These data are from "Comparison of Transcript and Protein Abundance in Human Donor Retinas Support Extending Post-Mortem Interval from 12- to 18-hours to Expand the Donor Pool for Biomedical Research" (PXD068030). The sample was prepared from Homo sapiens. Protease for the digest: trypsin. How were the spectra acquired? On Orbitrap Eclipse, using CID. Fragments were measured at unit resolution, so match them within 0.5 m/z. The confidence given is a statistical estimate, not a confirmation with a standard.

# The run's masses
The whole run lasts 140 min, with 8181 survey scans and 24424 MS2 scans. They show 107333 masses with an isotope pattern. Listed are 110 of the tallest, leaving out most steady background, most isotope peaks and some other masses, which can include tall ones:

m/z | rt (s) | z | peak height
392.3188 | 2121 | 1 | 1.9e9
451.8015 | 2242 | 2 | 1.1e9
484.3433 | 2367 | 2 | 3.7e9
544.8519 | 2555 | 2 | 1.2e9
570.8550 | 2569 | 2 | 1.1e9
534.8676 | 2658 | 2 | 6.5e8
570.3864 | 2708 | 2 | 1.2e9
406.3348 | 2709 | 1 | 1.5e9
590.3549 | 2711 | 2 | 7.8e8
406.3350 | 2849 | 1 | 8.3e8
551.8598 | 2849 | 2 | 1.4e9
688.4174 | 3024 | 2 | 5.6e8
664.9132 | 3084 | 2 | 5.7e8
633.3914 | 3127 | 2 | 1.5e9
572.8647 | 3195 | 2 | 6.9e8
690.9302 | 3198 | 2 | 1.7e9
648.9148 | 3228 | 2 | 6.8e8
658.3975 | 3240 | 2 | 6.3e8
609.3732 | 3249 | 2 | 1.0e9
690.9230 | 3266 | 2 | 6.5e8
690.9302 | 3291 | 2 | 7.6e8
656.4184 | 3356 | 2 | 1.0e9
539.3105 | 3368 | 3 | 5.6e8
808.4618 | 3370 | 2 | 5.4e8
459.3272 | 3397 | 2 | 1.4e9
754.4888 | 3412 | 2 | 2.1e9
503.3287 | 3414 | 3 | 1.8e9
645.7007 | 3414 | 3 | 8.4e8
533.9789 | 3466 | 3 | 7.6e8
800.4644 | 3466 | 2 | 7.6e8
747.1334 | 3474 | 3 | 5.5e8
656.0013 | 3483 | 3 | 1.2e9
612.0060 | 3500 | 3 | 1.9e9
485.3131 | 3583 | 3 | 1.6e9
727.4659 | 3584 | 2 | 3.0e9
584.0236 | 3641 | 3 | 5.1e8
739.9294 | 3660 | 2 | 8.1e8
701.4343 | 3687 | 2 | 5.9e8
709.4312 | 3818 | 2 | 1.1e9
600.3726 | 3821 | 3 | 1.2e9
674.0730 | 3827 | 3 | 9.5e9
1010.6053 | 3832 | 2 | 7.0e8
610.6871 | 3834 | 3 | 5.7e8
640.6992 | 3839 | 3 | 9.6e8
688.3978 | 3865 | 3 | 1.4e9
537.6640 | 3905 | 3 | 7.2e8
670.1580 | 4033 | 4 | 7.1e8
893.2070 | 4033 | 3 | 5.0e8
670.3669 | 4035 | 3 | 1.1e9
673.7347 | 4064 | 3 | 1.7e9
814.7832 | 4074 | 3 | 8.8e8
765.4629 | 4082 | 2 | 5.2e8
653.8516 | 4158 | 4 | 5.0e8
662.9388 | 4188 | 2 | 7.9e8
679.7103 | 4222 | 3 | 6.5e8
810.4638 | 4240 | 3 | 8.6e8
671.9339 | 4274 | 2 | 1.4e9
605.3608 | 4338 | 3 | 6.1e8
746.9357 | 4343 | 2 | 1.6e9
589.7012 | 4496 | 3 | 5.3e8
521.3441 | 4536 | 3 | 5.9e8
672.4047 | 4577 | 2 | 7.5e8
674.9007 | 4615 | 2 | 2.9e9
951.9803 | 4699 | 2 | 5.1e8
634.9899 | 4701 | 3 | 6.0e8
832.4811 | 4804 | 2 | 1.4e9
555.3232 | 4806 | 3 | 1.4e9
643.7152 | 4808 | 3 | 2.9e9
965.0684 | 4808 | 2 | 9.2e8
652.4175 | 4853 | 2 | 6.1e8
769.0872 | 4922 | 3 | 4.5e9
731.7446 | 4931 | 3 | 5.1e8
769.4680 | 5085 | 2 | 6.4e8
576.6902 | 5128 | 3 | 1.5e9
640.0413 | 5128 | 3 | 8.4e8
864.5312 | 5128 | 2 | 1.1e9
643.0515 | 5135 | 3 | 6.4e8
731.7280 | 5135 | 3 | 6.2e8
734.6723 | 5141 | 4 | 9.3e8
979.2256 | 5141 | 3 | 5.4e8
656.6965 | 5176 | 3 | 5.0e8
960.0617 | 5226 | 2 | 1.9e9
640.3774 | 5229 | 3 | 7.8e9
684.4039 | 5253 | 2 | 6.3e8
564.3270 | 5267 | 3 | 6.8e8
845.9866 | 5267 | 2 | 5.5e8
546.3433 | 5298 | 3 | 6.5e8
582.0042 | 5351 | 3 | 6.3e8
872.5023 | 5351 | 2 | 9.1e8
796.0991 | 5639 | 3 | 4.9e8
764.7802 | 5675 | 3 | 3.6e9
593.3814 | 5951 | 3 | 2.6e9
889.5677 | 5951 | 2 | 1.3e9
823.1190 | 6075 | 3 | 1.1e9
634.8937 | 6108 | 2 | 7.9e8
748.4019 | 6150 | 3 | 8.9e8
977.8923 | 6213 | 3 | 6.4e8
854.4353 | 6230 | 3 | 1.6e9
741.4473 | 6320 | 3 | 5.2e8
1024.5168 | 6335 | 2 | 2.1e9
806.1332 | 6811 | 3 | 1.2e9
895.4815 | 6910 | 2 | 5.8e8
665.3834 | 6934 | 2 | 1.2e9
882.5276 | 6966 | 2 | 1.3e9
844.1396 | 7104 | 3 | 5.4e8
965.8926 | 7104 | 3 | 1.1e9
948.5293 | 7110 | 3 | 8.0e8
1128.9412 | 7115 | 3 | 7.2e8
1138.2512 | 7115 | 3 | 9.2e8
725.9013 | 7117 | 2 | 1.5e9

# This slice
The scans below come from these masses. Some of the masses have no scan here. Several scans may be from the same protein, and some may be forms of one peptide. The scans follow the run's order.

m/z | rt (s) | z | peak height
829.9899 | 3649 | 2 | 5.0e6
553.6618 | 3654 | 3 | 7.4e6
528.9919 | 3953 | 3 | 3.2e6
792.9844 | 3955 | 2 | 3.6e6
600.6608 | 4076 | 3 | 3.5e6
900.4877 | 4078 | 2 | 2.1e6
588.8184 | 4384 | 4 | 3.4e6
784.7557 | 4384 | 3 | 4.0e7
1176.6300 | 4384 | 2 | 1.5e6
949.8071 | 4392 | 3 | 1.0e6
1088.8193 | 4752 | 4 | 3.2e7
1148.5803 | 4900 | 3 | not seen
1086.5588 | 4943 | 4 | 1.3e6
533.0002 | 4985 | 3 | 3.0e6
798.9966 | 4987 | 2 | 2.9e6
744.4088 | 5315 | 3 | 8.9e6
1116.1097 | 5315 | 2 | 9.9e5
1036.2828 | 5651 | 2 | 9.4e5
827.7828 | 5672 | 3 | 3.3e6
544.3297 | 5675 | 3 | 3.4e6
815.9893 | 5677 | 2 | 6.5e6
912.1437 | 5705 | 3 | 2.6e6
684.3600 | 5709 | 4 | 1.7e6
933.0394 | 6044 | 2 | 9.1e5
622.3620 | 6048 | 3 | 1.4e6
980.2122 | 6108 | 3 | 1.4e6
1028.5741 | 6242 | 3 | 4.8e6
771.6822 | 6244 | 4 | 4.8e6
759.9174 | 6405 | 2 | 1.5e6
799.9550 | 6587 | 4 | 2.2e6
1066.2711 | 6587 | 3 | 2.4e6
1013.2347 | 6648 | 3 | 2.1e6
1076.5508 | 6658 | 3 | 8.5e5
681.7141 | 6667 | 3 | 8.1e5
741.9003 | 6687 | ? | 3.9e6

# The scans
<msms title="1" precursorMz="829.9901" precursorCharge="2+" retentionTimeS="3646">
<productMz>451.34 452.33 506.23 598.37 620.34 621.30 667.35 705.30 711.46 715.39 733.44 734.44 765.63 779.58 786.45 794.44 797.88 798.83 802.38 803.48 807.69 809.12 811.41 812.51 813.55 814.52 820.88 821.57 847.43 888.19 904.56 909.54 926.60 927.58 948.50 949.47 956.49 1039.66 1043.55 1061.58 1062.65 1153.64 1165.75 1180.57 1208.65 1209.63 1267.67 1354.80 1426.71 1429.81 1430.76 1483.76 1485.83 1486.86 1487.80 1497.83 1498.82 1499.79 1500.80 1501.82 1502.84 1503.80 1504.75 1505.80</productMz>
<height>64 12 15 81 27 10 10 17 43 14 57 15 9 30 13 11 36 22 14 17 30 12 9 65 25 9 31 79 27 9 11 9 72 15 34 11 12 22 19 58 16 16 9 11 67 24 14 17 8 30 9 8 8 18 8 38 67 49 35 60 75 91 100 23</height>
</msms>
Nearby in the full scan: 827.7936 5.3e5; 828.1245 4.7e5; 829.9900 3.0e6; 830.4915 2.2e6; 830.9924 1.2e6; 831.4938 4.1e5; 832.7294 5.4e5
Hits: {"(+304.21)-SNNINTLFK(+304.21)": "99%"}
Protein: BBSome complex member BBS2 (BBS2, Q9BXC9)
Peaks accounted for: 598.37 -> y2; 926.60 -> y5; 1208.65 -> b8; 812.51 -> y4; 451.34 -> y1; 1061.58 -> b7; 733.44 -> b4; 711.46 -> y3; 948.50 -> b6; 820.88 -> precursor-18(2+); 620.34 -> b3; 847.43 -> b5; 813.55 -> y4 13C; 1209.63 -> b8 13C; 1039.66 -> y6; 1043.55 -> b7-18; 1153.64 -> y7; 1062.65 -> b7 13C; 734.44 -> b4 13C; 506.23 -> b2; 927.58 -> y5 13C; 1267.67 -> y8; 715.39 -> b4-18; 452.33 -> y1 13C; 949.47 -> b6 13C; 621.30 -> b3 13C; 909.54 -> y5-17

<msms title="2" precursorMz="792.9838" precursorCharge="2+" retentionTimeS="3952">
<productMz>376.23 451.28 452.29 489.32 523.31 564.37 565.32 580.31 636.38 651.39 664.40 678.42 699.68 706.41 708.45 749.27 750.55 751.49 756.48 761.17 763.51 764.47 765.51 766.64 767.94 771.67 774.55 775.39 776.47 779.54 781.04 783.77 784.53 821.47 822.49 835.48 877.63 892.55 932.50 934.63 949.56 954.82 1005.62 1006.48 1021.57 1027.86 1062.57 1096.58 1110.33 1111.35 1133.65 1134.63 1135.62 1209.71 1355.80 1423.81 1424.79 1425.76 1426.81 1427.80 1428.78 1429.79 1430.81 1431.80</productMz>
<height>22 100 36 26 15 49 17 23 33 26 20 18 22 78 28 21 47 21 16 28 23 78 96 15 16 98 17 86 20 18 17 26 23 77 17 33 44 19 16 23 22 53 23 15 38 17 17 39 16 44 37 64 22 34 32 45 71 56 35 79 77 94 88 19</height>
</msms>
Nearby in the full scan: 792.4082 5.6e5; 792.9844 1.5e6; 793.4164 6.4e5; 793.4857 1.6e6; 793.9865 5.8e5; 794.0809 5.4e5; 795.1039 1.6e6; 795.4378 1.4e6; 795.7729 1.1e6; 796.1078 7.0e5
Hits: {"(+304.21)-FAQIIQEK(+304.21)": "99%"}
Protein: A-kinase anchor protein 9 (AKAP9, Q99996)
Peaks accounted for: 451.28 -> y1; 764.47 -> b4; 821.47 -> y4; 1134.63 -> b7; 877.63 -> b5; 1133.65 -> y7; 708.45 -> y3; 783.77 -> precursor-18(2+); 651.39 -> b3; 1005.62 -> b6; 580.31 -> y2; 934.63 -> y5; 1135.62 -> b7 13C; 1062.57 -> y6; 822.49 -> y4 13C; 1006.48 -> b6 13C; 523.31 -> b2

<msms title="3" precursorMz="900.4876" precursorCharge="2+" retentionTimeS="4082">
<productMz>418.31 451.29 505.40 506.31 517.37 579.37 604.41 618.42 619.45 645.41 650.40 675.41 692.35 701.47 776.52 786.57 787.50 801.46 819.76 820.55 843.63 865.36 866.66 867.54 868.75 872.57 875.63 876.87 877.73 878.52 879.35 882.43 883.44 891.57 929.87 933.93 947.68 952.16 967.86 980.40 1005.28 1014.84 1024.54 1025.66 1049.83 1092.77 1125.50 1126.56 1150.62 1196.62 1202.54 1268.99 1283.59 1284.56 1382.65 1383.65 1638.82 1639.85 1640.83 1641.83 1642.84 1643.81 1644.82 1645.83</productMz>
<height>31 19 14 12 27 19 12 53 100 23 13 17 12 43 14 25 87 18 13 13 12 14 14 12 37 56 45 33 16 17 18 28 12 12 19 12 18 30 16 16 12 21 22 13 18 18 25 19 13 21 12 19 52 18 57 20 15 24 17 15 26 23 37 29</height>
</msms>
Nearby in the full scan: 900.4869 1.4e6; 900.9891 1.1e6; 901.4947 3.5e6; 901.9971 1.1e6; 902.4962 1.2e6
Hits: {"(+304.21)-LVSATMSGVTTC(+57.02)LR": "85%"}
Protein: Tubulin beta-4B chain (TUBB4B, P68371) (or a close relative)
Peaks accounted for: 1382.65 -> y13; 1283.59 -> y12; 418.31 -> b1; 517.37 -> b2; 1125.50 -> y10; 1024.54 -> y9; 1196.62 -> y11; 1383.65 -> y13 13C; 1126.56 -> y10 13C; 1284.56 -> y12 13C; 675.41 -> b4; 776.52 -> b5; 650.40 -> y5; 1025.66 -> y9 13C; 1150.62 -> b9; 891.57 -> precursor-18(2+); 604.41 -> b3

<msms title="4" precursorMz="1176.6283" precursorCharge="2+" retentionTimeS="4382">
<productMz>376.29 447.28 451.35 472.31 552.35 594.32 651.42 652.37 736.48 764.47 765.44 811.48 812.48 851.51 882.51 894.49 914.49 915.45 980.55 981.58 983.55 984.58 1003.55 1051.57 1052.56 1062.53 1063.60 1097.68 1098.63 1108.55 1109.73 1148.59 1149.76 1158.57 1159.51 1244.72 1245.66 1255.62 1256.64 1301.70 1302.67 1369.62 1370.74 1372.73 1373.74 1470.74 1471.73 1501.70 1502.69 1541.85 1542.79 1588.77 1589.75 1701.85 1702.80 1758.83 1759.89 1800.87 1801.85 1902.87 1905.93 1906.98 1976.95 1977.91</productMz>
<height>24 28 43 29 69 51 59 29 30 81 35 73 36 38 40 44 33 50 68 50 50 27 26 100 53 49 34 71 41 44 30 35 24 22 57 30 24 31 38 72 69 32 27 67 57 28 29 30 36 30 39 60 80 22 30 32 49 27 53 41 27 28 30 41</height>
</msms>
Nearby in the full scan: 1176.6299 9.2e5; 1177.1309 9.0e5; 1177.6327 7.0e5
Hits: {"(+304.21)-AAFGLSEAGFNTAC(+57.02)VTK(+304.21)": "99%"}
Protein: Succinate dehydrogenase [ubiquinone] flavoprotein subunit, mitochondrial (SDHA, P31040)
Peaks accounted for: 1051.57 -> b8; 764.47 -> b5; 811.48 -> y4; 1301.70 -> y9; 1097.68 -> y7; 552.35 -> y2; 1302.67 -> y9 13C; 980.55 -> b7; 1372.73 -> y10; 1588.77 -> y12; 651.42 -> y3 or b4; 1373.74 -> y10 13C; 1052.56 -> b8 13C; 594.32 -> b3; 983.55 -> y6; 981.58 -> b7 13C; 1108.55 -> b9; 451.35 -> y1; 1977.91 -> y16 13C; 1098.63 -> y7 13C; 882.51 -> y5; 851.51 -> b6; 812.48 -> y4 13C; 765.44 -> b5 13C; 1758.83 -> y14; 1369.62 -> b11; 1255.62 -> b10; 736.48 -> a5; 1541.85 -> b13; 1244.72 -> y8; 1501.70 -> y11; 1976.95 -> y16; 1109.73 -> b9 13C; 1471.73 -> b12 13C; 1906.98 -> y15 13C; 1470.74 -> b12; 447.28 -> b2; 1905.93 -> y15; 984.58 -> y6 13C; 1370.74 -> b11 13C; 1800.87 -> b15; 376.29 -> b1; 1245.66 -> y8 13C; 1701.85 -> y13 or b14

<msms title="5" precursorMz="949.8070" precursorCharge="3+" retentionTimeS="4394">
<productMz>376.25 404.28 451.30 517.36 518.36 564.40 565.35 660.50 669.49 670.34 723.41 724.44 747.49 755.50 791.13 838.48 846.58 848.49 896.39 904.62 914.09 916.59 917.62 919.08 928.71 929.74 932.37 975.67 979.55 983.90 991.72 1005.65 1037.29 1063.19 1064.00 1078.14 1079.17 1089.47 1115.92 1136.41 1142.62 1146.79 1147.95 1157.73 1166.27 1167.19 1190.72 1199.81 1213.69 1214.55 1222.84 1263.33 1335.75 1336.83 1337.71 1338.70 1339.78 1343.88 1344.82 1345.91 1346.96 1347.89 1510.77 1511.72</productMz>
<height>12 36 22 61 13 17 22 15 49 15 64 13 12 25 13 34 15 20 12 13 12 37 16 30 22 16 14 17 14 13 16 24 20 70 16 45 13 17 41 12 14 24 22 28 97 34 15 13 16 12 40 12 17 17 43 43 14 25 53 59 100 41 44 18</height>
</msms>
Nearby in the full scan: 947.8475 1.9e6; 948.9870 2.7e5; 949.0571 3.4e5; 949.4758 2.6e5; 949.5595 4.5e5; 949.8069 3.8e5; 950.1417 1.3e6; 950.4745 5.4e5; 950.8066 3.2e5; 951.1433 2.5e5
Hits: {"(+304.21)-VIPSFMC(+57.02)QAGDFTNHN(+0.98)GTGGK(+304.21)": "98%"}
Protein: Peptidyl-prolyl cis-trans isomerase F, mitochondrial (PPIF, P30405)
Peaks accounted for: 1166.27 -> y19(2+); 1063.19 -> b16(2+); 723.41 -> y5; 517.36 -> b2; 669.49 -> y10(2+); 1510.77 -> b11; 1338.70 -> b9; 1337.71 -> y10; 1222.84 -> y20(2+); 404.28 -> b1; 838.48 -> y6; 755.50 -> y12(2+); 1005.65 -> b15(2+); 565.35 -> y3; 451.30 -> y1; 848.49 -> b5; 1511.72 -> b11 13C; 1089.47 -> y8; 975.67 -> y7; 1213.69 -> y20-18(2+); 660.50 -> y10-18(2+); 1190.72 -> y9 or b20-17(2+); 979.55 -> b6; 1339.78 -> b9 13C; 518.36 -> b2 13C; 791.13 -> y13(2+); 724.44 -> y5 13C; 376.25 -> a1

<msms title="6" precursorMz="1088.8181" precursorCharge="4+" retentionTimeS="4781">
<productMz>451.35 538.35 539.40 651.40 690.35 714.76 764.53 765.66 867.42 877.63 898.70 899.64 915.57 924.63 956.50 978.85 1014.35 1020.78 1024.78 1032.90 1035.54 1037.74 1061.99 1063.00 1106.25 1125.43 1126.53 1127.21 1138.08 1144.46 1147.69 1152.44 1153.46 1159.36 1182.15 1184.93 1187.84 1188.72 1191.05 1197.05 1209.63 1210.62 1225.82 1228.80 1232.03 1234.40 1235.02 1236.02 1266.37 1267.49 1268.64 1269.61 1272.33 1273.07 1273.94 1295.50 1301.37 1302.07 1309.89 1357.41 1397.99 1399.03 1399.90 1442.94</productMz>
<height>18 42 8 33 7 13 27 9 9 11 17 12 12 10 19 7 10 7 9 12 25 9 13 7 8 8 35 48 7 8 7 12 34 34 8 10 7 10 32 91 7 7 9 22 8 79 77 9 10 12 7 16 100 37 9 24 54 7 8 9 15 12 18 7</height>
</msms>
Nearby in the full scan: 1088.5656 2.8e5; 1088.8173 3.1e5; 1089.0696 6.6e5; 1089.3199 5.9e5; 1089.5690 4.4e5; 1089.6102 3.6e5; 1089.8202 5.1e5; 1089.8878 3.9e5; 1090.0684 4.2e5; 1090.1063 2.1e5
Hits: {"(+304.21)-K(+304.21)EAESC(+57.02)DC(+57.02)LQGFQLTHSLGGGTGSGMGTLLISK(+304.21)": "70%", "(+304.21)-K(+304.21)EAESC(+57.02)DC(+57.02)LQGFQLTHSLGGGTGSGMGTLLLSK(+304.21)": "25%"}
Leucine and isoleucine cannot be told apart here.
Protein: Tubulin beta-4B chain (TUBB4B, P68371) (or a close relative)
Peaks accounted for under the best match: 1272.33 -> b31(3+); 1197.05 -> b29(3+); 1235.02 -> b30(3+); 538.35 -> y2; 1159.36 -> b28(3+); 651.40 -> y3; 764.53 -> y4; 1035.54 -> y7; 451.35 -> y1; 714.76 -> b7(2+); 915.57 -> b10(2+); 877.63 -> y5; 1188.72 -> b15(2+); 1357.41 -> b18(2+); 765.66 -> y4 13C; 539.40 -> y2 13C; 1138.08 -> b14(2+); 1442.94 -> b21(2+)

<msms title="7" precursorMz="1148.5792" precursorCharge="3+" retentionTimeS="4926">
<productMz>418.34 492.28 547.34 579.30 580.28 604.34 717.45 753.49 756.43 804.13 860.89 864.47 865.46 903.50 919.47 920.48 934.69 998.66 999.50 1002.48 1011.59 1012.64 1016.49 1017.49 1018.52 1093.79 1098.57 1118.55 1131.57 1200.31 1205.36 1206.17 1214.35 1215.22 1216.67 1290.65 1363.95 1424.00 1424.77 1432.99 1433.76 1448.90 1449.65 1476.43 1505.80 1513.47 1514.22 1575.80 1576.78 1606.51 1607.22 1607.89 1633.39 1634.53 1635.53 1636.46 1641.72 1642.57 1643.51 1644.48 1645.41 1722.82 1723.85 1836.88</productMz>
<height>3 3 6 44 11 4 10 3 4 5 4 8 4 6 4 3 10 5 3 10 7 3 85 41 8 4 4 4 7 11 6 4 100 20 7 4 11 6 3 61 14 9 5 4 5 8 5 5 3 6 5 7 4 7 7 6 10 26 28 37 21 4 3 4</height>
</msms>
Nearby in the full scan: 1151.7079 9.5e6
Hits: {"(+304.21)-LEGIFFSC(+57.02)STEFNTGK(+304.21)PPQDSPYGR selected as M+1": "90%"}
Protein: Phytanoyl-CoA hydroxylase-interacting protein-like (PHYHIPL, Q96FC7)
Peaks accounted for: 1214.35 -> b16(2+); 1016.49 -> y9; 1432.99 -> b20(2+); 579.30 -> y5; 1017.49 -> y9 13C; 1363.95 -> y21(2+); 580.28 -> y5 13C; 717.45 -> b4; 934.69 -> y14(2+); 1448.90 -> y23(2+) or y10; 864.47 -> b5; 1513.47 -> y24(2+); 1216.67 -> y19(2+); 1011.59 -> b6; 1606.51 -> b23(2+); 547.34 -> b2; 1575.80 -> b11; 804.13 -> y12(2+); 1505.80 -> y11; 1098.57 -> b7; 919.47 -> y8; 1476.43 -> b21(2+); 865.46 -> b5 13C; 1722.82 -> b12; 860.89 -> y13(2+); 604.34 -> b3; 1836.88 -> b13; 1576.78 -> b11 13C; 1723.85 -> b12 13C; 492.28 -> y4; 1012.64 -> b6 13C; 418.34 -> b1; 753.49 -> y11(2+); 920.48 -> y8 13C

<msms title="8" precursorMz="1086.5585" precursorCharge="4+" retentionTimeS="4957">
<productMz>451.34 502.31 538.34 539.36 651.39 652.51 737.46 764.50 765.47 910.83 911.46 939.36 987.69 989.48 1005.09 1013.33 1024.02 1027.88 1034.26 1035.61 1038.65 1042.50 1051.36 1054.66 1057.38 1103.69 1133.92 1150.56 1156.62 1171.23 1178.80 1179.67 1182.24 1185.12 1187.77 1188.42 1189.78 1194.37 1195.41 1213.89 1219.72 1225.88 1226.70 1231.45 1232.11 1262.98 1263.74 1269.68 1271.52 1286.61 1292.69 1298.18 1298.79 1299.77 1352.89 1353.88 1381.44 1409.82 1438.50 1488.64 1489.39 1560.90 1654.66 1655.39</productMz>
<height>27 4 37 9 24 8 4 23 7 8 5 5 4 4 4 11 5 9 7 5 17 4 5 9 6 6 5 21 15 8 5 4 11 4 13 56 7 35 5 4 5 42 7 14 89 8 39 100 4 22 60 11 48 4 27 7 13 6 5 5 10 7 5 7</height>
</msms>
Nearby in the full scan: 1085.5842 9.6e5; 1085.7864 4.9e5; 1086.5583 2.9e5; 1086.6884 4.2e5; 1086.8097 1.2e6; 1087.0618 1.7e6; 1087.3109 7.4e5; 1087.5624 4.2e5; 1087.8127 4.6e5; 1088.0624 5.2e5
Hits: {"(+304.21)-K(+304.21)EAESC(+47.98)DC(+57.02)LQGFQLTHSLGGGTGSGMGTLLISK(+304.21)": "40%", "(+304.21)-K(+304.21)EAESC(+47.98)DC(+57.02)LQGFQLTHSLGGGTGSGMGTLLLSK(+304.21)": "40%"}
Leucine and isoleucine cannot be told apart here.
Protein: Tubulin beta-4B chain (TUBB4B, P68371) (or a close relative)
Peaks accounted for under the best match: 1269.68 -> b31(3+); 1298.79 -> b32(3+); 538.34 -> y2; 1194.37 -> b29(3+); 451.34 -> y1; 1352.89 -> b18(2+); 651.39 -> y3; 764.50 -> y4; 1286.61 -> b6-18; 1038.65 -> a4; 1156.62 -> b28(3+); 1381.44 -> b19(2+); 1013.33 -> b12(2+); 539.36 -> y2 13C; 910.83 -> b10(2+); 652.51 -> y3 13C; 765.47 -> y4 13C; 1560.90 -> b24(2+); 1409.82 -> b20(2+); 1035.61 -> y7; 1438.50 -> b21(2+); 1488.64 -> b22(2+); 737.46 -> b1

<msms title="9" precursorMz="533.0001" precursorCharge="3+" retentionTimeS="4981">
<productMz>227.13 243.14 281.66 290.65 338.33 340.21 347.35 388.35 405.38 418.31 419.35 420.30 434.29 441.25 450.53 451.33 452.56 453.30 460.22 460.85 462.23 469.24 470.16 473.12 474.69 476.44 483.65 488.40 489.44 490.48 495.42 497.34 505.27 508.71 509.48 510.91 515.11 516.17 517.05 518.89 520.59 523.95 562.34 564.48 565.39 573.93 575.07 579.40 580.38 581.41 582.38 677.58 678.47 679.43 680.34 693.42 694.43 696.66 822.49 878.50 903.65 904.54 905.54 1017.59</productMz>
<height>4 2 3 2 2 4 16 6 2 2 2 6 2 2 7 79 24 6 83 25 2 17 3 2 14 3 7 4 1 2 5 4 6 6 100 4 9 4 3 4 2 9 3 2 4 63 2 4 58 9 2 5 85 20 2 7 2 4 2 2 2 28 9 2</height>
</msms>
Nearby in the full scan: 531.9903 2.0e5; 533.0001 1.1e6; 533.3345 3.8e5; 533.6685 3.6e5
Hits: {"(+304.21)-FLLPELEK(+304.21)": "99%"}
Protein: FYVE, RhoGEF and PH domain-containing protein 1 (FGD1, P98174) (or a close relative)
Peaks accounted for: 509.48 -> b6(2+); 678.47 -> b3; 460.22 -> y5(2+); 451.33 -> y1; 580.38 -> y2; 904.54 -> b5; 679.43 -> b3 13C; 347.35 -> y3(2+); 581.41 -> y2 13C; 905.54 -> b5 13C; 693.42 -> y3; 388.35 -> b4(2+); 565.39 -> b2; 562.34 -> y2-18; 290.65 -> y2(2+); 822.49 -> y4; 434.29 -> y1-17; 694.43 -> y3 13C

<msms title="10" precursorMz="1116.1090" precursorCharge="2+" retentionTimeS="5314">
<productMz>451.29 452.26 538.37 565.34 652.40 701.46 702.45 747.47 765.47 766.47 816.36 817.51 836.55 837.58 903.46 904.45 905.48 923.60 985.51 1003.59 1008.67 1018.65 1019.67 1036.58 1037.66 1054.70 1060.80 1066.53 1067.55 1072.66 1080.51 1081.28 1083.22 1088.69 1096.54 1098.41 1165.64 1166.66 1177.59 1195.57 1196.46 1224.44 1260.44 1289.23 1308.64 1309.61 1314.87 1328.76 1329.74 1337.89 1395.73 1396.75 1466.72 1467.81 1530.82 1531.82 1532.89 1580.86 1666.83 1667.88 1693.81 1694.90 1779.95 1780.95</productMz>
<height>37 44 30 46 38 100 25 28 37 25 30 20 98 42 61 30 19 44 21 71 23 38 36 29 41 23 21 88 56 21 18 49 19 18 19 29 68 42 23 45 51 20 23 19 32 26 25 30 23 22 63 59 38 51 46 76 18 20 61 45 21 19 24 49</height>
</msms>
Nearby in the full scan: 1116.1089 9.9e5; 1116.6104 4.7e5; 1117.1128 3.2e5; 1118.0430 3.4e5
Hits: {"(+304.21)-FISLASLEYSDYSK(+304.21)": "99%"}
Protein: Translation initiation factor eIF2B subunit alpha (EIF2B1, Q14232)
Peaks accounted for: 701.46 -> y3; 836.55 -> b5; 1066.53 -> y6; 1165.64 -> b8; 1395.73 -> y9; 903.46 -> y5; 1666.83 -> y12; 1396.75 -> y9 13C; 1067.55 -> y6 13C; 1780.95 -> b13; 1530.82 -> b11; 565.34 -> b2; 1195.57 -> y7; 1667.88 -> y12 13C; 452.26 -> b1; 923.60 -> b6; 1166.66 -> b8 13C; 837.58 -> b5 13C; 1018.65 -> b7-18; 652.40 -> b3; 1466.72 -> y10; 765.47 -> b4; 451.29 -> y1; 1308.64 -> y8; 816.36 -> y4; 1328.76 -> b9; 538.37 -> y2; 904.45 -> y5 13C; 1036.58 -> b7; 747.47 -> b4-18; 1309.61 -> y8 13C; 702.45 -> y3 13C; 1779.95 -> y13; 1008.67 -> a7; 1177.59 -> y7-18; 1329.74 -> b9 13C; 1693.81 -> b12; 817.51 -> y4 13C; 1694.90 -> b12 13C

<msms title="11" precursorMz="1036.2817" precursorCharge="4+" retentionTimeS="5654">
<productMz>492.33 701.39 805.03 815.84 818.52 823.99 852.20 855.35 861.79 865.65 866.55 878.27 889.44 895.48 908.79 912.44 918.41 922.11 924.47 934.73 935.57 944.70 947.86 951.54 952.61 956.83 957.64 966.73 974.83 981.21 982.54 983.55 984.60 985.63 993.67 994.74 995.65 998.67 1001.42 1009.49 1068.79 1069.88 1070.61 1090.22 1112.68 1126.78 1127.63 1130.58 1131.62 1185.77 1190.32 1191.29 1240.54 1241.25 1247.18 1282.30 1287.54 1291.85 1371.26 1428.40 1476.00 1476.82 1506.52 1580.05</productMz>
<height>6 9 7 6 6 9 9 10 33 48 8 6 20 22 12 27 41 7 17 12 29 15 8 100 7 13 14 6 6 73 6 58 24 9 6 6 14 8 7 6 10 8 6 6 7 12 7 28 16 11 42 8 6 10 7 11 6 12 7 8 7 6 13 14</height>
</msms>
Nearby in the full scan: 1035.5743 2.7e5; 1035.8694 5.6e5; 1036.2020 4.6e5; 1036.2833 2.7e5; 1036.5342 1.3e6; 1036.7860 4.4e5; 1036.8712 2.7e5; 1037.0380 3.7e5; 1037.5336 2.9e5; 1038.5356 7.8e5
Hits: {"(+304.21)-LTTPTYGDLN(+0.98)HLVSATM(+15.99)SGVTTC(+57.02)LRFPGQLNADLR selected as M+1": "65%", "(+304.21)-LTTPTYGDLNHLVSATM(+15.99)SGVTTC(+57.02)LRFPGQLNADLR selected as M+2": "10%", "(+304.21)-LTTPTYGDLNHLVSATM(+15.99)SGVTTC(+57.02)LRFPGQ(+0.98)LNADLR selected as M+1": "5%"}
Either deamidation, or the instrument picked a heavier isotope.
Protein: Tubulin beta-4B chain (TUBB4B, P68371) (or a close relative), if the peptide is right
Peaks accounted for under the best match: 983.55 -> y9; 1190.32 -> b20(2+); 1130.58 -> y10; 984.60 -> y9 13C; 1131.62 -> y10 13C; 1580.05 -> b26(2+); 995.65 -> b16(2+); 1506.52 -> b25(2+); 1291.85 -> b22(2+); 1241.25 -> b21(2+); 701.39 -> y6; 1428.40 -> b24(2+); 492.33 -> y9(2+); 818.52 -> b5

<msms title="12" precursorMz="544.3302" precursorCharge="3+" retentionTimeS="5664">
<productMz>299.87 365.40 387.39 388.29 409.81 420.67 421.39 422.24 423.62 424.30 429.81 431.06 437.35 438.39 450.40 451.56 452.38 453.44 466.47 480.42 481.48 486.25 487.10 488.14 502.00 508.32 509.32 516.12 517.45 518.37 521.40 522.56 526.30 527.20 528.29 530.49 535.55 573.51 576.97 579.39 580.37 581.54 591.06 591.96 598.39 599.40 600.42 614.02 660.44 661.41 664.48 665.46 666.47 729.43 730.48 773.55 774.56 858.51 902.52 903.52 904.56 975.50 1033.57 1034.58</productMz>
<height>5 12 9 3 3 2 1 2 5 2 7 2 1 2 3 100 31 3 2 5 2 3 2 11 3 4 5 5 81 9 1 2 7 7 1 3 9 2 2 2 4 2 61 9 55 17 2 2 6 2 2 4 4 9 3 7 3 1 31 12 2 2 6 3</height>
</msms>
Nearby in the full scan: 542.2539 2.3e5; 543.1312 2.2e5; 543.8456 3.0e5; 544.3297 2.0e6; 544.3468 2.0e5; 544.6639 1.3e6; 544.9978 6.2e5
Hits: {"(+304.21)-EILLEMFK(+304.21)": "99%"}
Protein: Threonine--tRNA ligase 2, cytoplasmic (TARS3, A2RTX5)
Peaks accounted for: 451.56 -> b5(2+) or y1; 517.45 -> b6(2+); 591.06 -> b7(2+); 598.39 -> y2; 902.52 -> b5; 903.52 -> b5 13C; 365.40 -> y3(2+); 729.43 -> y3; 387.39 -> b4(2+); 429.81 -> y4(2+); 773.55 -> b4; 660.44 -> b3; 1033.57 -> b6; 580.37 -> y2-18; 508.32 -> b6-18(2+); 486.25 -> y5(2+); 1034.58 -> b6 13C; 730.48 -> y3 13C; 774.56 -> b4 13C; 661.41 -> b3 13C; 581.54 -> y2-18 13C; 858.51 -> y4

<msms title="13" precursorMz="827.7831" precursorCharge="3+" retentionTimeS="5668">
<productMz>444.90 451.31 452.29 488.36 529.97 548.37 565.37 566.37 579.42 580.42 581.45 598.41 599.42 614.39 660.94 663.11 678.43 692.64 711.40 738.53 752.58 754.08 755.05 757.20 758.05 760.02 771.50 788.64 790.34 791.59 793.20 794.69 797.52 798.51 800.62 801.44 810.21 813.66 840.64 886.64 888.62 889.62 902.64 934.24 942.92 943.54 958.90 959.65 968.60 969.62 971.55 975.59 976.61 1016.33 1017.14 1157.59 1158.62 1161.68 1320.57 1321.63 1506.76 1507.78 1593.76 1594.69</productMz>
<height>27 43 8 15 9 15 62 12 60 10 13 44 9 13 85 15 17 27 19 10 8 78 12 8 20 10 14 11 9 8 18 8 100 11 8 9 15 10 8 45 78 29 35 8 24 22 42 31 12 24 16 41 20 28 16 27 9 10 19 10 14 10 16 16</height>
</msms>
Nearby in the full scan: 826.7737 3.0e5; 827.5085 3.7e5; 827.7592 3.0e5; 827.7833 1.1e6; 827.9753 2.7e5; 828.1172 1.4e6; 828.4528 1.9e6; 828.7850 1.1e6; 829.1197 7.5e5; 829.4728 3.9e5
Hits: {"(+304.21)-DYFAEQVYWSPLLNK(+304.21)": "99%"}
Protein: 1-phosphatidylinositol 3-phosphate 5-kinase (PIKFYVE, Q9Y2I7)
Peaks accounted for: 797.52 -> b10(2+); 660.94 -> b8(2+); 888.62 -> y5; 754.08 -> b9(2+); 565.37 -> y2; 579.42 -> b7(2+); 451.31 -> y1; 958.90 -> b13(2+); 975.59 -> y6; 902.64 -> b12(2+); 889.62 -> y5 13C; 1016.33 -> b14(2+); 1157.59 -> b7; 444.90 -> y5(2+); 976.61 -> y6 13C; 1320.57 -> b8; 678.43 -> y3; 1593.76 -> b10; 1594.69 -> b10 13C; 488.36 -> y6(2+); 663.11 -> y8(2+); 548.37 -> y2-17; 1506.76 -> b9; 581.45 -> y7(2+); 566.37 -> y2 13C; 1507.78 -> b9 13C; 1161.68 -> y7; 1321.63 -> b8 13C; 1158.62 -> b7 13C; 801.44 -> b4; 452.29 -> y1 13C; 791.59 -> y4

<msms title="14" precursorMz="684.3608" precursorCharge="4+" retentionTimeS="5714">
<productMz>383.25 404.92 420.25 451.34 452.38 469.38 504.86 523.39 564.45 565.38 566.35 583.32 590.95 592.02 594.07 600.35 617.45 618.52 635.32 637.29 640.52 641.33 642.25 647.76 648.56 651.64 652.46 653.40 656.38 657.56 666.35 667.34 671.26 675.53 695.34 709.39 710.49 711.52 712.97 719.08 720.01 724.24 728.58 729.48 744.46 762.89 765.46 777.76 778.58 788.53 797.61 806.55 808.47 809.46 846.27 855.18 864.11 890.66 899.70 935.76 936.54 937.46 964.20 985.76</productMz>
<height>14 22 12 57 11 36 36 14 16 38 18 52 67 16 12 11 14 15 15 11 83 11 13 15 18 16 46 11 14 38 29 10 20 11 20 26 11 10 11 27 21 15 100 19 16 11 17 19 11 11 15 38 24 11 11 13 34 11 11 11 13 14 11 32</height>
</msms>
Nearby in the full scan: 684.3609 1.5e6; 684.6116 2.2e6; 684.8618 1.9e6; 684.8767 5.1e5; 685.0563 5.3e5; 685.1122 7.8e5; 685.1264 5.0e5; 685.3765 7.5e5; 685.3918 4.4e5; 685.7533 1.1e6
Hits: {"(+304.21)-FAWVEADGVNC(+57.02)IM(+15.99)GVLSNK(+304.21)": "99%"}
Protein: V-type proton ATPase subunit H (ATP6V1H, Q9UI12)
Peaks accounted for: 728.58 -> y10(2+); 640.52 -> b9(2+); 451.34 -> y1; 652.46 -> y3; 806.55 -> y12(2+); 565.38 -> y2; 864.11 -> y13(2+); 985.76 -> b15(2+); 709.39 -> b3; 808.47 -> b4; 566.35 -> y2 13C; 765.46 -> y4; 937.46 -> b5; 523.39 -> b2; 964.20 -> y15(2+); 899.70 -> y14(2+); 710.49 -> b3 13C; 653.40 -> y3 13C; 809.46 -> b4 13C

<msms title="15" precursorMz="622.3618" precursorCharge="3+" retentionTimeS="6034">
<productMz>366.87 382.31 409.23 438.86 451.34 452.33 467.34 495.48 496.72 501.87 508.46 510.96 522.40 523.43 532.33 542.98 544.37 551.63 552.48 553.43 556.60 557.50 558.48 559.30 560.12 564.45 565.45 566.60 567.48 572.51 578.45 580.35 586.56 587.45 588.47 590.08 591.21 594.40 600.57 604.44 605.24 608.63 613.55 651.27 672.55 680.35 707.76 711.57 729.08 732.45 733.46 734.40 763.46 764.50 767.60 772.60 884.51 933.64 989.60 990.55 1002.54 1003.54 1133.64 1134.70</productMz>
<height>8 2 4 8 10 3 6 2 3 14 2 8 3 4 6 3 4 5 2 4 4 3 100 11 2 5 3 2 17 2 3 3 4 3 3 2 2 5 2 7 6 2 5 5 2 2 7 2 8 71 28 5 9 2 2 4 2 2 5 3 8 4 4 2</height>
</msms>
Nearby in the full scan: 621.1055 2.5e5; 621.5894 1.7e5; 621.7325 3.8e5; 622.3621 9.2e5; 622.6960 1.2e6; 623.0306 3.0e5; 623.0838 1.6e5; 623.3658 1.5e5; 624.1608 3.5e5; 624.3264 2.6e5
Hits: {"(+304.21)-EESILGSIPLLSFR": "99%"}
Protein: Pleckstrin homology domain-containing family A member 6 (PLEKHA6, Q9Y2H5)
Peaks accounted for: 558.48 -> b8-18(2+); 732.45 -> y6; 733.46 -> y6 13C; 567.48 -> b8(2+); 501.87 -> b7-18(2+); 763.46 -> b4; 366.87 -> y6(2+); 510.96 -> b7(2+); 729.08 -> b11(2+); 989.60 -> y9; 1133.64 -> b8; 409.23 -> y3; 522.40 -> y4; 990.55 -> y9 13C; 933.64 -> b6; 764.50 -> b4 13C; 1134.70 -> b8 13C

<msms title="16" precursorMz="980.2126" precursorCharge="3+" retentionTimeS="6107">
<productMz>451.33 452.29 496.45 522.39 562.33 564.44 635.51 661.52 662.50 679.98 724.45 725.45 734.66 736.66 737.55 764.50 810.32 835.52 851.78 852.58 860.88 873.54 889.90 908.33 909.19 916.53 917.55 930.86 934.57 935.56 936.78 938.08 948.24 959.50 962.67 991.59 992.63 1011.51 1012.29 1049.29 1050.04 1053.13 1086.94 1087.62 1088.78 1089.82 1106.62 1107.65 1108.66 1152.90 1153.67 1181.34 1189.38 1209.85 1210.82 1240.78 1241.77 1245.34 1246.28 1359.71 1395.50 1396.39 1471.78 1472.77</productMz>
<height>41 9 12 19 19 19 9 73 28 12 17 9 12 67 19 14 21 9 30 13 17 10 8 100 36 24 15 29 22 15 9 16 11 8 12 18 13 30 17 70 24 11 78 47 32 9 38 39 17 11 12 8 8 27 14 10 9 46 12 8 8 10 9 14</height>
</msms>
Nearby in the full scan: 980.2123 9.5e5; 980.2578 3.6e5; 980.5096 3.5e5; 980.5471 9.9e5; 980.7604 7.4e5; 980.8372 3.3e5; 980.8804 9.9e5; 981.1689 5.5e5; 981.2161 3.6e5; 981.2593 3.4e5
Hits: {"(+304.21)-LIDLNNGEGQIFTIDGPLC(+57.02)LK(+304.21)": "90%"}
Protein: Integrator complex subunit 14 (INTS14, Q96SY0)
Peaks accounted for: 908.33 -> b14-18(2+); 736.66 -> b11(2+); 451.33 -> y1; 1106.62 -> y7; 916.53 -> y5-18; 934.57 -> y5; 810.32 -> b12(2+); 564.44 -> y2; 991.59 -> y6; 724.45 -> y3; 860.88 -> b13(2+); 917.55 -> y5-18 13C; 935.56 -> y5 13C; 992.63 -> y6 13C; 734.66 -> y10(2+); 496.45 -> y6(2+); 679.98 -> b10(2+); 948.24 -> y14(2+); 873.54 -> b5; 1471.78 -> b11; 725.45 -> y3 13C; 452.29 -> y1 13C

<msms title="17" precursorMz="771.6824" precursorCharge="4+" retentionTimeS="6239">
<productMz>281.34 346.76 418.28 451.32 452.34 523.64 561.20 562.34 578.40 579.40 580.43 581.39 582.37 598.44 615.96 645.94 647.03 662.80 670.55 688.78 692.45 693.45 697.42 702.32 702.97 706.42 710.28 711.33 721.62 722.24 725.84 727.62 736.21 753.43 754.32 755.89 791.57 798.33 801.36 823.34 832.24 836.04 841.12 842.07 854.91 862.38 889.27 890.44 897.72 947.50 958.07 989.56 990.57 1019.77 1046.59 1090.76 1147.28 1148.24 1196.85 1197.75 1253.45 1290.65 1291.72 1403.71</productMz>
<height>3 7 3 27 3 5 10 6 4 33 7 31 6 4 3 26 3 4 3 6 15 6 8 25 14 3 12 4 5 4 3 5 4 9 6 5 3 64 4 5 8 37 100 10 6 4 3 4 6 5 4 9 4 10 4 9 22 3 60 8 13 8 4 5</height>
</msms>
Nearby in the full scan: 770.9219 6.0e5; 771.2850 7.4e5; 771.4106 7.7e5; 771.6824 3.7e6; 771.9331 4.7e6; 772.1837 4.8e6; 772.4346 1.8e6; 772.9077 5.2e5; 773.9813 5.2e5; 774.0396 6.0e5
Hits: {"(+304.21)-LYPPGDVDEIPEWVHQLVIQK(+304.21)": "99%"}
Protein: RNA demethylase ALKBH5 (ALKBH5, Q6P6C2)
Peaks accounted for: 841.12 -> y11(2+); 1196.85 -> b18(2+); 579.40 -> y2; 581.39 -> b2; 451.32 -> y1; 645.94 -> b9(2+); 702.32 -> b10(2+); 1147.28 -> b17(2+); 692.45 -> y3; 1253.45 -> b19(2+); 561.20 -> y11(3+); 1019.77 -> y14(2+); 1090.76 -> b16(2+); 1290.65 -> b9; 346.76 -> y3(2+); 580.43 -> y2 13C; 897.72 -> y12(2+); 582.37 -> b2 13C; 1403.71 -> b10; 947.50 -> b6; 1046.59 -> b7; 958.07 -> b14(2+); 1291.72 -> b9 13C; 452.34 -> y1 13C; 791.57 -> y4; 418.28 -> b1

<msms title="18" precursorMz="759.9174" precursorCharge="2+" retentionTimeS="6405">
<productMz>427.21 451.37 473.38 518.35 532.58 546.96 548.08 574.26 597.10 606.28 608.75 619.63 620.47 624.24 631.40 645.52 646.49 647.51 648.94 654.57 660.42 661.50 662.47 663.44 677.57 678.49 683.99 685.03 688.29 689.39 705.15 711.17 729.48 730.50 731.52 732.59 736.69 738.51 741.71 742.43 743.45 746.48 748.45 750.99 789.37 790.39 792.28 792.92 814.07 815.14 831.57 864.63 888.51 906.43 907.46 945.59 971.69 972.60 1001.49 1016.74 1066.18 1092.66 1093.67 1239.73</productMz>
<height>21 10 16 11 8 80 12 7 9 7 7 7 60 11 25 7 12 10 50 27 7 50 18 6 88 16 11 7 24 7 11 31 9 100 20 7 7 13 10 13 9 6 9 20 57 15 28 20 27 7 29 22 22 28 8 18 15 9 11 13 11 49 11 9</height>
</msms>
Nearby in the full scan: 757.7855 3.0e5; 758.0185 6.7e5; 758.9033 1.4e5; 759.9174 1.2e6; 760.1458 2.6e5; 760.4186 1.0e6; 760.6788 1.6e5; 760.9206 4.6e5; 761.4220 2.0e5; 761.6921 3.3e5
Hits: {"(+304.21)-NVLVTGGFFGGF": "99%"}
Protein: FUN14 domain-containing protein 2 (FUNDC2, Q9BWH2)
Peaks accounted for: 730.50 -> b4; 789.37 -> y8; 1092.66 -> b8; 831.57 -> b5; 631.40 -> b3 or y6; 688.29 -> y7; 888.51 -> y9 or b6; 427.21 -> y4; 750.99 -> precursor-18(2+); 731.52 -> b4 13C; 945.59 -> b7; 790.39 -> y8 13C; 1093.67 -> b8 13C; 518.35 -> b2; 1001.49 -> y10; 1239.73 -> b9; 689.39 -> y7 13C; 574.26 -> y5

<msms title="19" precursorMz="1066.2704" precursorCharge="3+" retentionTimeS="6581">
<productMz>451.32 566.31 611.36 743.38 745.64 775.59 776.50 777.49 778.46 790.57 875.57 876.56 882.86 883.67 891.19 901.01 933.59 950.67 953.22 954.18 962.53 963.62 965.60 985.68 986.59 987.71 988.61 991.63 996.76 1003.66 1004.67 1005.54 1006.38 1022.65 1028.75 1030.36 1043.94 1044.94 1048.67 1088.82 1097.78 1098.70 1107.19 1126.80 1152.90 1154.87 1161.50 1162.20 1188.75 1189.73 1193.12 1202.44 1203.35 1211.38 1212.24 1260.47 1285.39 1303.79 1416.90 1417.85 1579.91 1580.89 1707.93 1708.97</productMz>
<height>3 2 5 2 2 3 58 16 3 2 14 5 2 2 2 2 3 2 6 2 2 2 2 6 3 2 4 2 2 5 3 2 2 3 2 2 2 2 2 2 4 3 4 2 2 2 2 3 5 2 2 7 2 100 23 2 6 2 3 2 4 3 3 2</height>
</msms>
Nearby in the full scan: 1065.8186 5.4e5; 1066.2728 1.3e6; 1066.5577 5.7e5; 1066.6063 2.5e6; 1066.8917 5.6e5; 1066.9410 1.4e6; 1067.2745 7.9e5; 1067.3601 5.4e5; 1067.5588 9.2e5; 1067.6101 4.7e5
Hits: {"(+304.21)-LSLEQLSLDLYQGTGSLAQVPLDK(+304.21)": "90%"}
Protein: Autophagy-related protein 2 homolog B (ATG2B, Q96BY7)
Peaks accounted for: 1211.38 -> b20(2+); 776.50 -> y4; 777.49 -> y4 13C; 875.57 -> y5 or b5; 953.22 -> b15-18(2+); 985.68 -> y6-18; 1188.75 -> b8; 1003.66 -> y6; 988.61 -> b6; 1579.91 -> b11; 1097.78 -> b18(2+); 451.32 -> y1; 1416.90 -> b10; 1707.93 -> b12; 1580.89 -> b11 13C; 1004.67 -> y6 13C; 933.59 -> b14(2+); 1417.85 -> b10 13C; 1189.73 -> b8 13C; 1708.97 -> b12 13C; 1303.79 -> b9

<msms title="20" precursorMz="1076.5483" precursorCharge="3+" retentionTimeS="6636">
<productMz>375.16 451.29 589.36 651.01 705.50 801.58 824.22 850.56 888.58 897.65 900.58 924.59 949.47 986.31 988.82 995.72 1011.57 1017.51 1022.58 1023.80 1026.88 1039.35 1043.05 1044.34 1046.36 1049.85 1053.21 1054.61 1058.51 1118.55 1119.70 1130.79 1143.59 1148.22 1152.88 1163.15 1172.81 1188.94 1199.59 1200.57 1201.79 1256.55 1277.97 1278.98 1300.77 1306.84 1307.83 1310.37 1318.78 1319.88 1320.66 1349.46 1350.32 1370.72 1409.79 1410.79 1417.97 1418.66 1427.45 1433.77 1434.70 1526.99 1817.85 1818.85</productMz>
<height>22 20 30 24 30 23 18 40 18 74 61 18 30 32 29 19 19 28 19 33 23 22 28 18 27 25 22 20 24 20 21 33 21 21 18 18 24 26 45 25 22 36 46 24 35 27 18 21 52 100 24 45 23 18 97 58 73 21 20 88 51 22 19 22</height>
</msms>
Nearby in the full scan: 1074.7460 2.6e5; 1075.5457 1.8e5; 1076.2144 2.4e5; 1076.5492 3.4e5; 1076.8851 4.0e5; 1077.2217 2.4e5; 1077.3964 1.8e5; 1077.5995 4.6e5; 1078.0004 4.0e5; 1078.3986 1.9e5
Hits: {"(+304.21)-FSMYALTSLDPASEPISYVNFTIAER selected as M+1": "90%"}
Protein: BBSome complex member BBS2 (BBS2, Q9BXC9)
Peaks accounted for: 1319.88 -> b21(2+); 1409.79 -> y12; 1433.77 -> b10; 897.65 -> y16(2+); 1417.97 -> b23-18(2+); 900.58 -> b14-18(2+); 1410.79 -> y12 13C; 1318.78 -> b9; 1434.70 -> b10 13C; 1199.59 -> y10; 850.56 -> y7; 1300.77 -> b9-18; 1130.79 -> b18-18(2+); 589.36 -> y5; 949.47 -> y8; 705.50 -> y12(2+); 1017.51 -> b6; 1200.57 -> y10 13C; 1058.51 -> b17(2+); 801.58 -> b12(2+); 1818.85 -> b14 13C; 1526.99 -> b25(2+); 375.16 -> y3; 1118.55 -> b7; 1817.85 -> b14; 1011.57 -> y18(2+); 888.58 -> y16-18(2+)

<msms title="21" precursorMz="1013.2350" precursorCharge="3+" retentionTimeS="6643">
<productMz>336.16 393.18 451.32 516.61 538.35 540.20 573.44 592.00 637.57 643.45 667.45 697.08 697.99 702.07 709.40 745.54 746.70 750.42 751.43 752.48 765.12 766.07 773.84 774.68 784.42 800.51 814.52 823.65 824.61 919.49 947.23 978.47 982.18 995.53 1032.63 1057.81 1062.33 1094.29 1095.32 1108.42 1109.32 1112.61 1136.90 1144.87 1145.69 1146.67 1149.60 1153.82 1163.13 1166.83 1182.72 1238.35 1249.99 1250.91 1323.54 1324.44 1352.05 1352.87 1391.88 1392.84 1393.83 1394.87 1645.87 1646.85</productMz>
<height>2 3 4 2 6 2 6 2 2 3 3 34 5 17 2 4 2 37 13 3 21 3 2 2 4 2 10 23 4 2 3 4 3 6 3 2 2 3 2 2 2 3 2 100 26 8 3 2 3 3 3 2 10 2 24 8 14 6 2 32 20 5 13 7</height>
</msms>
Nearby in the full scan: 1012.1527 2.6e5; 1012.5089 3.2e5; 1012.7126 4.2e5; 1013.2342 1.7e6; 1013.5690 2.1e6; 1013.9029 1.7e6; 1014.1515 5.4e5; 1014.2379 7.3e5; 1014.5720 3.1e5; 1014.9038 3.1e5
Hits: {"(+304.21)-IGEWELIQESGVPLK(+304.21)PLFGPGY": "99%"}
Protein: Ubiquitin carboxyl-terminal hydrolase 5 (USP5, P45974)
Peaks accounted for: 1144.87 -> b15(2+); 750.42 -> y7; 697.08 -> y10(2+); 1392.84 -> y10; 1323.54 -> b18(2+); 823.65 -> b12(2+); 765.12 -> b11-18(2+); 1393.83 -> y10 13C; 702.07 -> b9(2+); 1352.05 -> b19(2+); 751.43 -> y7 13C; 1645.87 -> b12; 814.52 -> b12-18(2+); 1249.99 -> b17(2+); 1646.85 -> b12 13C; 393.18 -> y4; 1032.63 -> b6; 947.23 -> y15(2+); 1182.72 -> y8; 540.20 -> y5; 336.16 -> y3; 919.49 -> b5

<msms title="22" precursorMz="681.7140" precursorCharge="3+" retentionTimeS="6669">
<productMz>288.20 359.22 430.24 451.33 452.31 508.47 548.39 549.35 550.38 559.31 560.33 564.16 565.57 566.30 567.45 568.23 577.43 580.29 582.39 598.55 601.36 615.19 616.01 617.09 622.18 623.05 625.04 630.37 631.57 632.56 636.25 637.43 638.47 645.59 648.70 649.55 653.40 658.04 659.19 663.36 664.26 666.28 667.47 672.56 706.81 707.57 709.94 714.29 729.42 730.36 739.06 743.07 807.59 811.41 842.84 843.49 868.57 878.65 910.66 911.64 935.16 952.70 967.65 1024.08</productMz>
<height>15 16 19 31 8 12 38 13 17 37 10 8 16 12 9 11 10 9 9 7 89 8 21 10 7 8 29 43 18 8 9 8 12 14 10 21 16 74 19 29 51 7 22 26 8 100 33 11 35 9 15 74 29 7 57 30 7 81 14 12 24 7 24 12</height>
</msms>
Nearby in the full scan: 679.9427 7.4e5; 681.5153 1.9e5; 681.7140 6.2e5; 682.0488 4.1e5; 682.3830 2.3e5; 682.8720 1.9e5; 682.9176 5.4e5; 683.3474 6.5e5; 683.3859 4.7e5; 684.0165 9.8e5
Hits: {"(+304.21)-LVYMGFDALVAEAALR": "90%"}
Protein: NEDD8 ultimate buster 1 (NUB1, Q9Y5A7)
Peaks accounted for: 707.57 -> b10(2+); 601.36 -> b8(2+); 878.65 -> b14(2+); 743.07 -> b11(2+); 658.04 -> b9(2+); 842.84 -> b13(2+); 630.37 -> y6; 559.31 -> y5; 729.42 -> y7; 807.59 -> b12(2+); 935.16 -> b15(2+); 430.24 -> y4; 359.22 -> y3; 288.20 -> y2; 560.33 -> y5 13C; 730.36 -> y7 13C; 811.41 -> b4; 868.57 -> b5

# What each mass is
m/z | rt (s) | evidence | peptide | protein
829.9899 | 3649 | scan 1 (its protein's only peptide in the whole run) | (+304.21)-SNNINTLFK(+304.21) | BBS2 (rests on one peptide)
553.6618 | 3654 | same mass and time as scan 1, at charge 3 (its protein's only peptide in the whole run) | (+304.21)-SNNINTLFK(+304.21) | BBS2 (rests on one peptide)
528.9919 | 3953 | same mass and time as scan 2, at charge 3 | (+304.21)-FAQIIQEK(+304.21) | AKAP9
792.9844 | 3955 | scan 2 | (+304.21)-FAQIIQEK(+304.21) | AKAP9
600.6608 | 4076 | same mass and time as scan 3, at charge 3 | (+304.21)-LVSATMSGVTTC(+57.02)LR | TUBB4B (or a close relative)
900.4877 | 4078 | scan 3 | (+304.21)-LVSATMSGVTTC(+57.02)LR | TUBB4B (or a close relative)
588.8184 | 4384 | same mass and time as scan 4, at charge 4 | (+304.21)-AAFGLSEAGFNTAC(+57.02)VTK(+304.21) | SDHA
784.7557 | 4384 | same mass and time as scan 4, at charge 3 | (+304.21)-AAFGLSEAGFNTAC(+57.02)VTK(+304.21) | SDHA
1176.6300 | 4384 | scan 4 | (+304.21)-AAFGLSEAGFNTAC(+57.02)VTK(+304.21) | SDHA
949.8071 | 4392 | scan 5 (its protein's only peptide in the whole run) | (+304.21)-VIPSFMC(+57.02)QAGDFTNHN(+0.98)GTGGK(+304.21) | PPIF (rests on one peptide)
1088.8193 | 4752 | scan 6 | (+304.21)-K(+304.21)EAESC(+57.02)DC(+57.02)LQGFQLTHSLGGGTGSGMGTLLISK(+304.21) (I or L uncertain) | TUBB4B (or a close relative)
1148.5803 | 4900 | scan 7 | (+304.21)-LEGIFFSC(+57.02)STEFNTGK(+304.21)PPQDSPYGR selected as M+1 | PHYHIPL
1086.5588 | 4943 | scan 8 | (+304.21)-K(+304.21)EAESC(+47.98)DC(+57.02)LQGFQLTHSLGGGTGSGMGTLLISK(+304.21) (I or L uncertain) | TUBB4B (or a close relative)
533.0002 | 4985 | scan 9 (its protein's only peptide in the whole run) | (+304.21)-FLLPELEK(+304.21) | FGD1 (or a close relative) (rests on one peptide)
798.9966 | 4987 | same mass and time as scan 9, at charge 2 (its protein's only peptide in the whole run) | (+304.21)-FLLPELEK(+304.21) | FGD1 (or a close relative) (rests on one peptide)
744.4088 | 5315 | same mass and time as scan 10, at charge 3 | (+304.21)-FISLASLEYSDYSK(+304.21) | EIF2B1
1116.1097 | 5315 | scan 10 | (+304.21)-FISLASLEYSDYSK(+304.21) | EIF2B1
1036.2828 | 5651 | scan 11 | (+304.21)-LTTPTYGDLN(+0.98)HLVSATM(+15.99)SGVTTC(+57.02)LRFPGQLNADLR selected as M+1 (uncertain) | TUBB4B (or a close relative), if the peptide is right
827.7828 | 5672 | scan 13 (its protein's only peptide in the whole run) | (+304.21)-DYFAEQVYWSPLLNK(+304.21) | PIKFYVE (rests on one peptide)
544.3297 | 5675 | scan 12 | (+304.21)-EILLEMFK(+304.21) | TARS3
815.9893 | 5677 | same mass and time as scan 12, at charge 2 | (+304.21)-EILLEMFK(+304.21) | TARS3
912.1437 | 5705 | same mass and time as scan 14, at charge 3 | (+304.21)-FAWVEADGVNC(+57.02)IM(+15.99)GVLSNK(+304.21) | ATP6V1H
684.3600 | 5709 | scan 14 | (+304.21)-FAWVEADGVNC(+57.02)IM(+15.99)GVLSNK(+304.21) | ATP6V1H
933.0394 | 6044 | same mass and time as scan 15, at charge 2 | (+304.21)-EESILGSIPLLSFR | PLEKHA6
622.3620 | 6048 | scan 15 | (+304.21)-EESILGSIPLLSFR | PLEKHA6
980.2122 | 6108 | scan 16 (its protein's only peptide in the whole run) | (+304.21)-LIDLNNGEGQIFTIDGPLC(+57.02)LK(+304.21) | INTS14 (rests on one peptide)
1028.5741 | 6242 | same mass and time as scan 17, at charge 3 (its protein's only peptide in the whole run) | (+304.21)-LYPPGDVDEIPEWVHQLVIQK(+304.21) | ALKBH5 (rests on one peptide)
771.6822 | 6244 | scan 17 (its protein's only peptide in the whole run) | (+304.21)-LYPPGDVDEIPEWVHQLVIQK(+304.21) | ALKBH5 (rests on one peptide)
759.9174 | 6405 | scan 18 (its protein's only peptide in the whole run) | (+304.21)-NVLVTGGFFGGF | FUNDC2 (rests on one peptide)
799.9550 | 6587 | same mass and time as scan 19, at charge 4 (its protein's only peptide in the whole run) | (+304.21)-LSLEQLSLDLYQGTGSLAQVPLDK(+304.21) | ATG2B (rests on one peptide)
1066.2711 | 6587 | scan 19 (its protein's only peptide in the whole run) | (+304.21)-LSLEQLSLDLYQGTGSLAQVPLDK(+304.21) | ATG2B (rests on one peptide)
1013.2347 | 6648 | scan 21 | (+304.21)-IGEWELIQESGVPLK(+304.21)PLFGPGY | USP5
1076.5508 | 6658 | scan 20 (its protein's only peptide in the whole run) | (+304.21)-FSMYALTSLDPASEPISYVNFTIAER selected as M+1 | BBS2 (rests on one peptide)
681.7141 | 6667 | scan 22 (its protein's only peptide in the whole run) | (+304.21)-LVYMGFDALVAEAALR | NUB1 (rests on one peptide)
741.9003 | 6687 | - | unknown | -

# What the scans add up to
- Scans 1 and 20: 2 peptides of BBSome complex member BBS2 (BBS2, Q9BXC9). These scans cover residues 481-506 and 704-712 of its 721 residues.
- Scans 3, 6 and 8: 2 peptides of Tubulin beta-4B chain (TUBB4B, P68371). These scans cover residues 122-154 and 228-241 of its 445 residues. Each could also come from a close relative. Scan 11 may belong here too.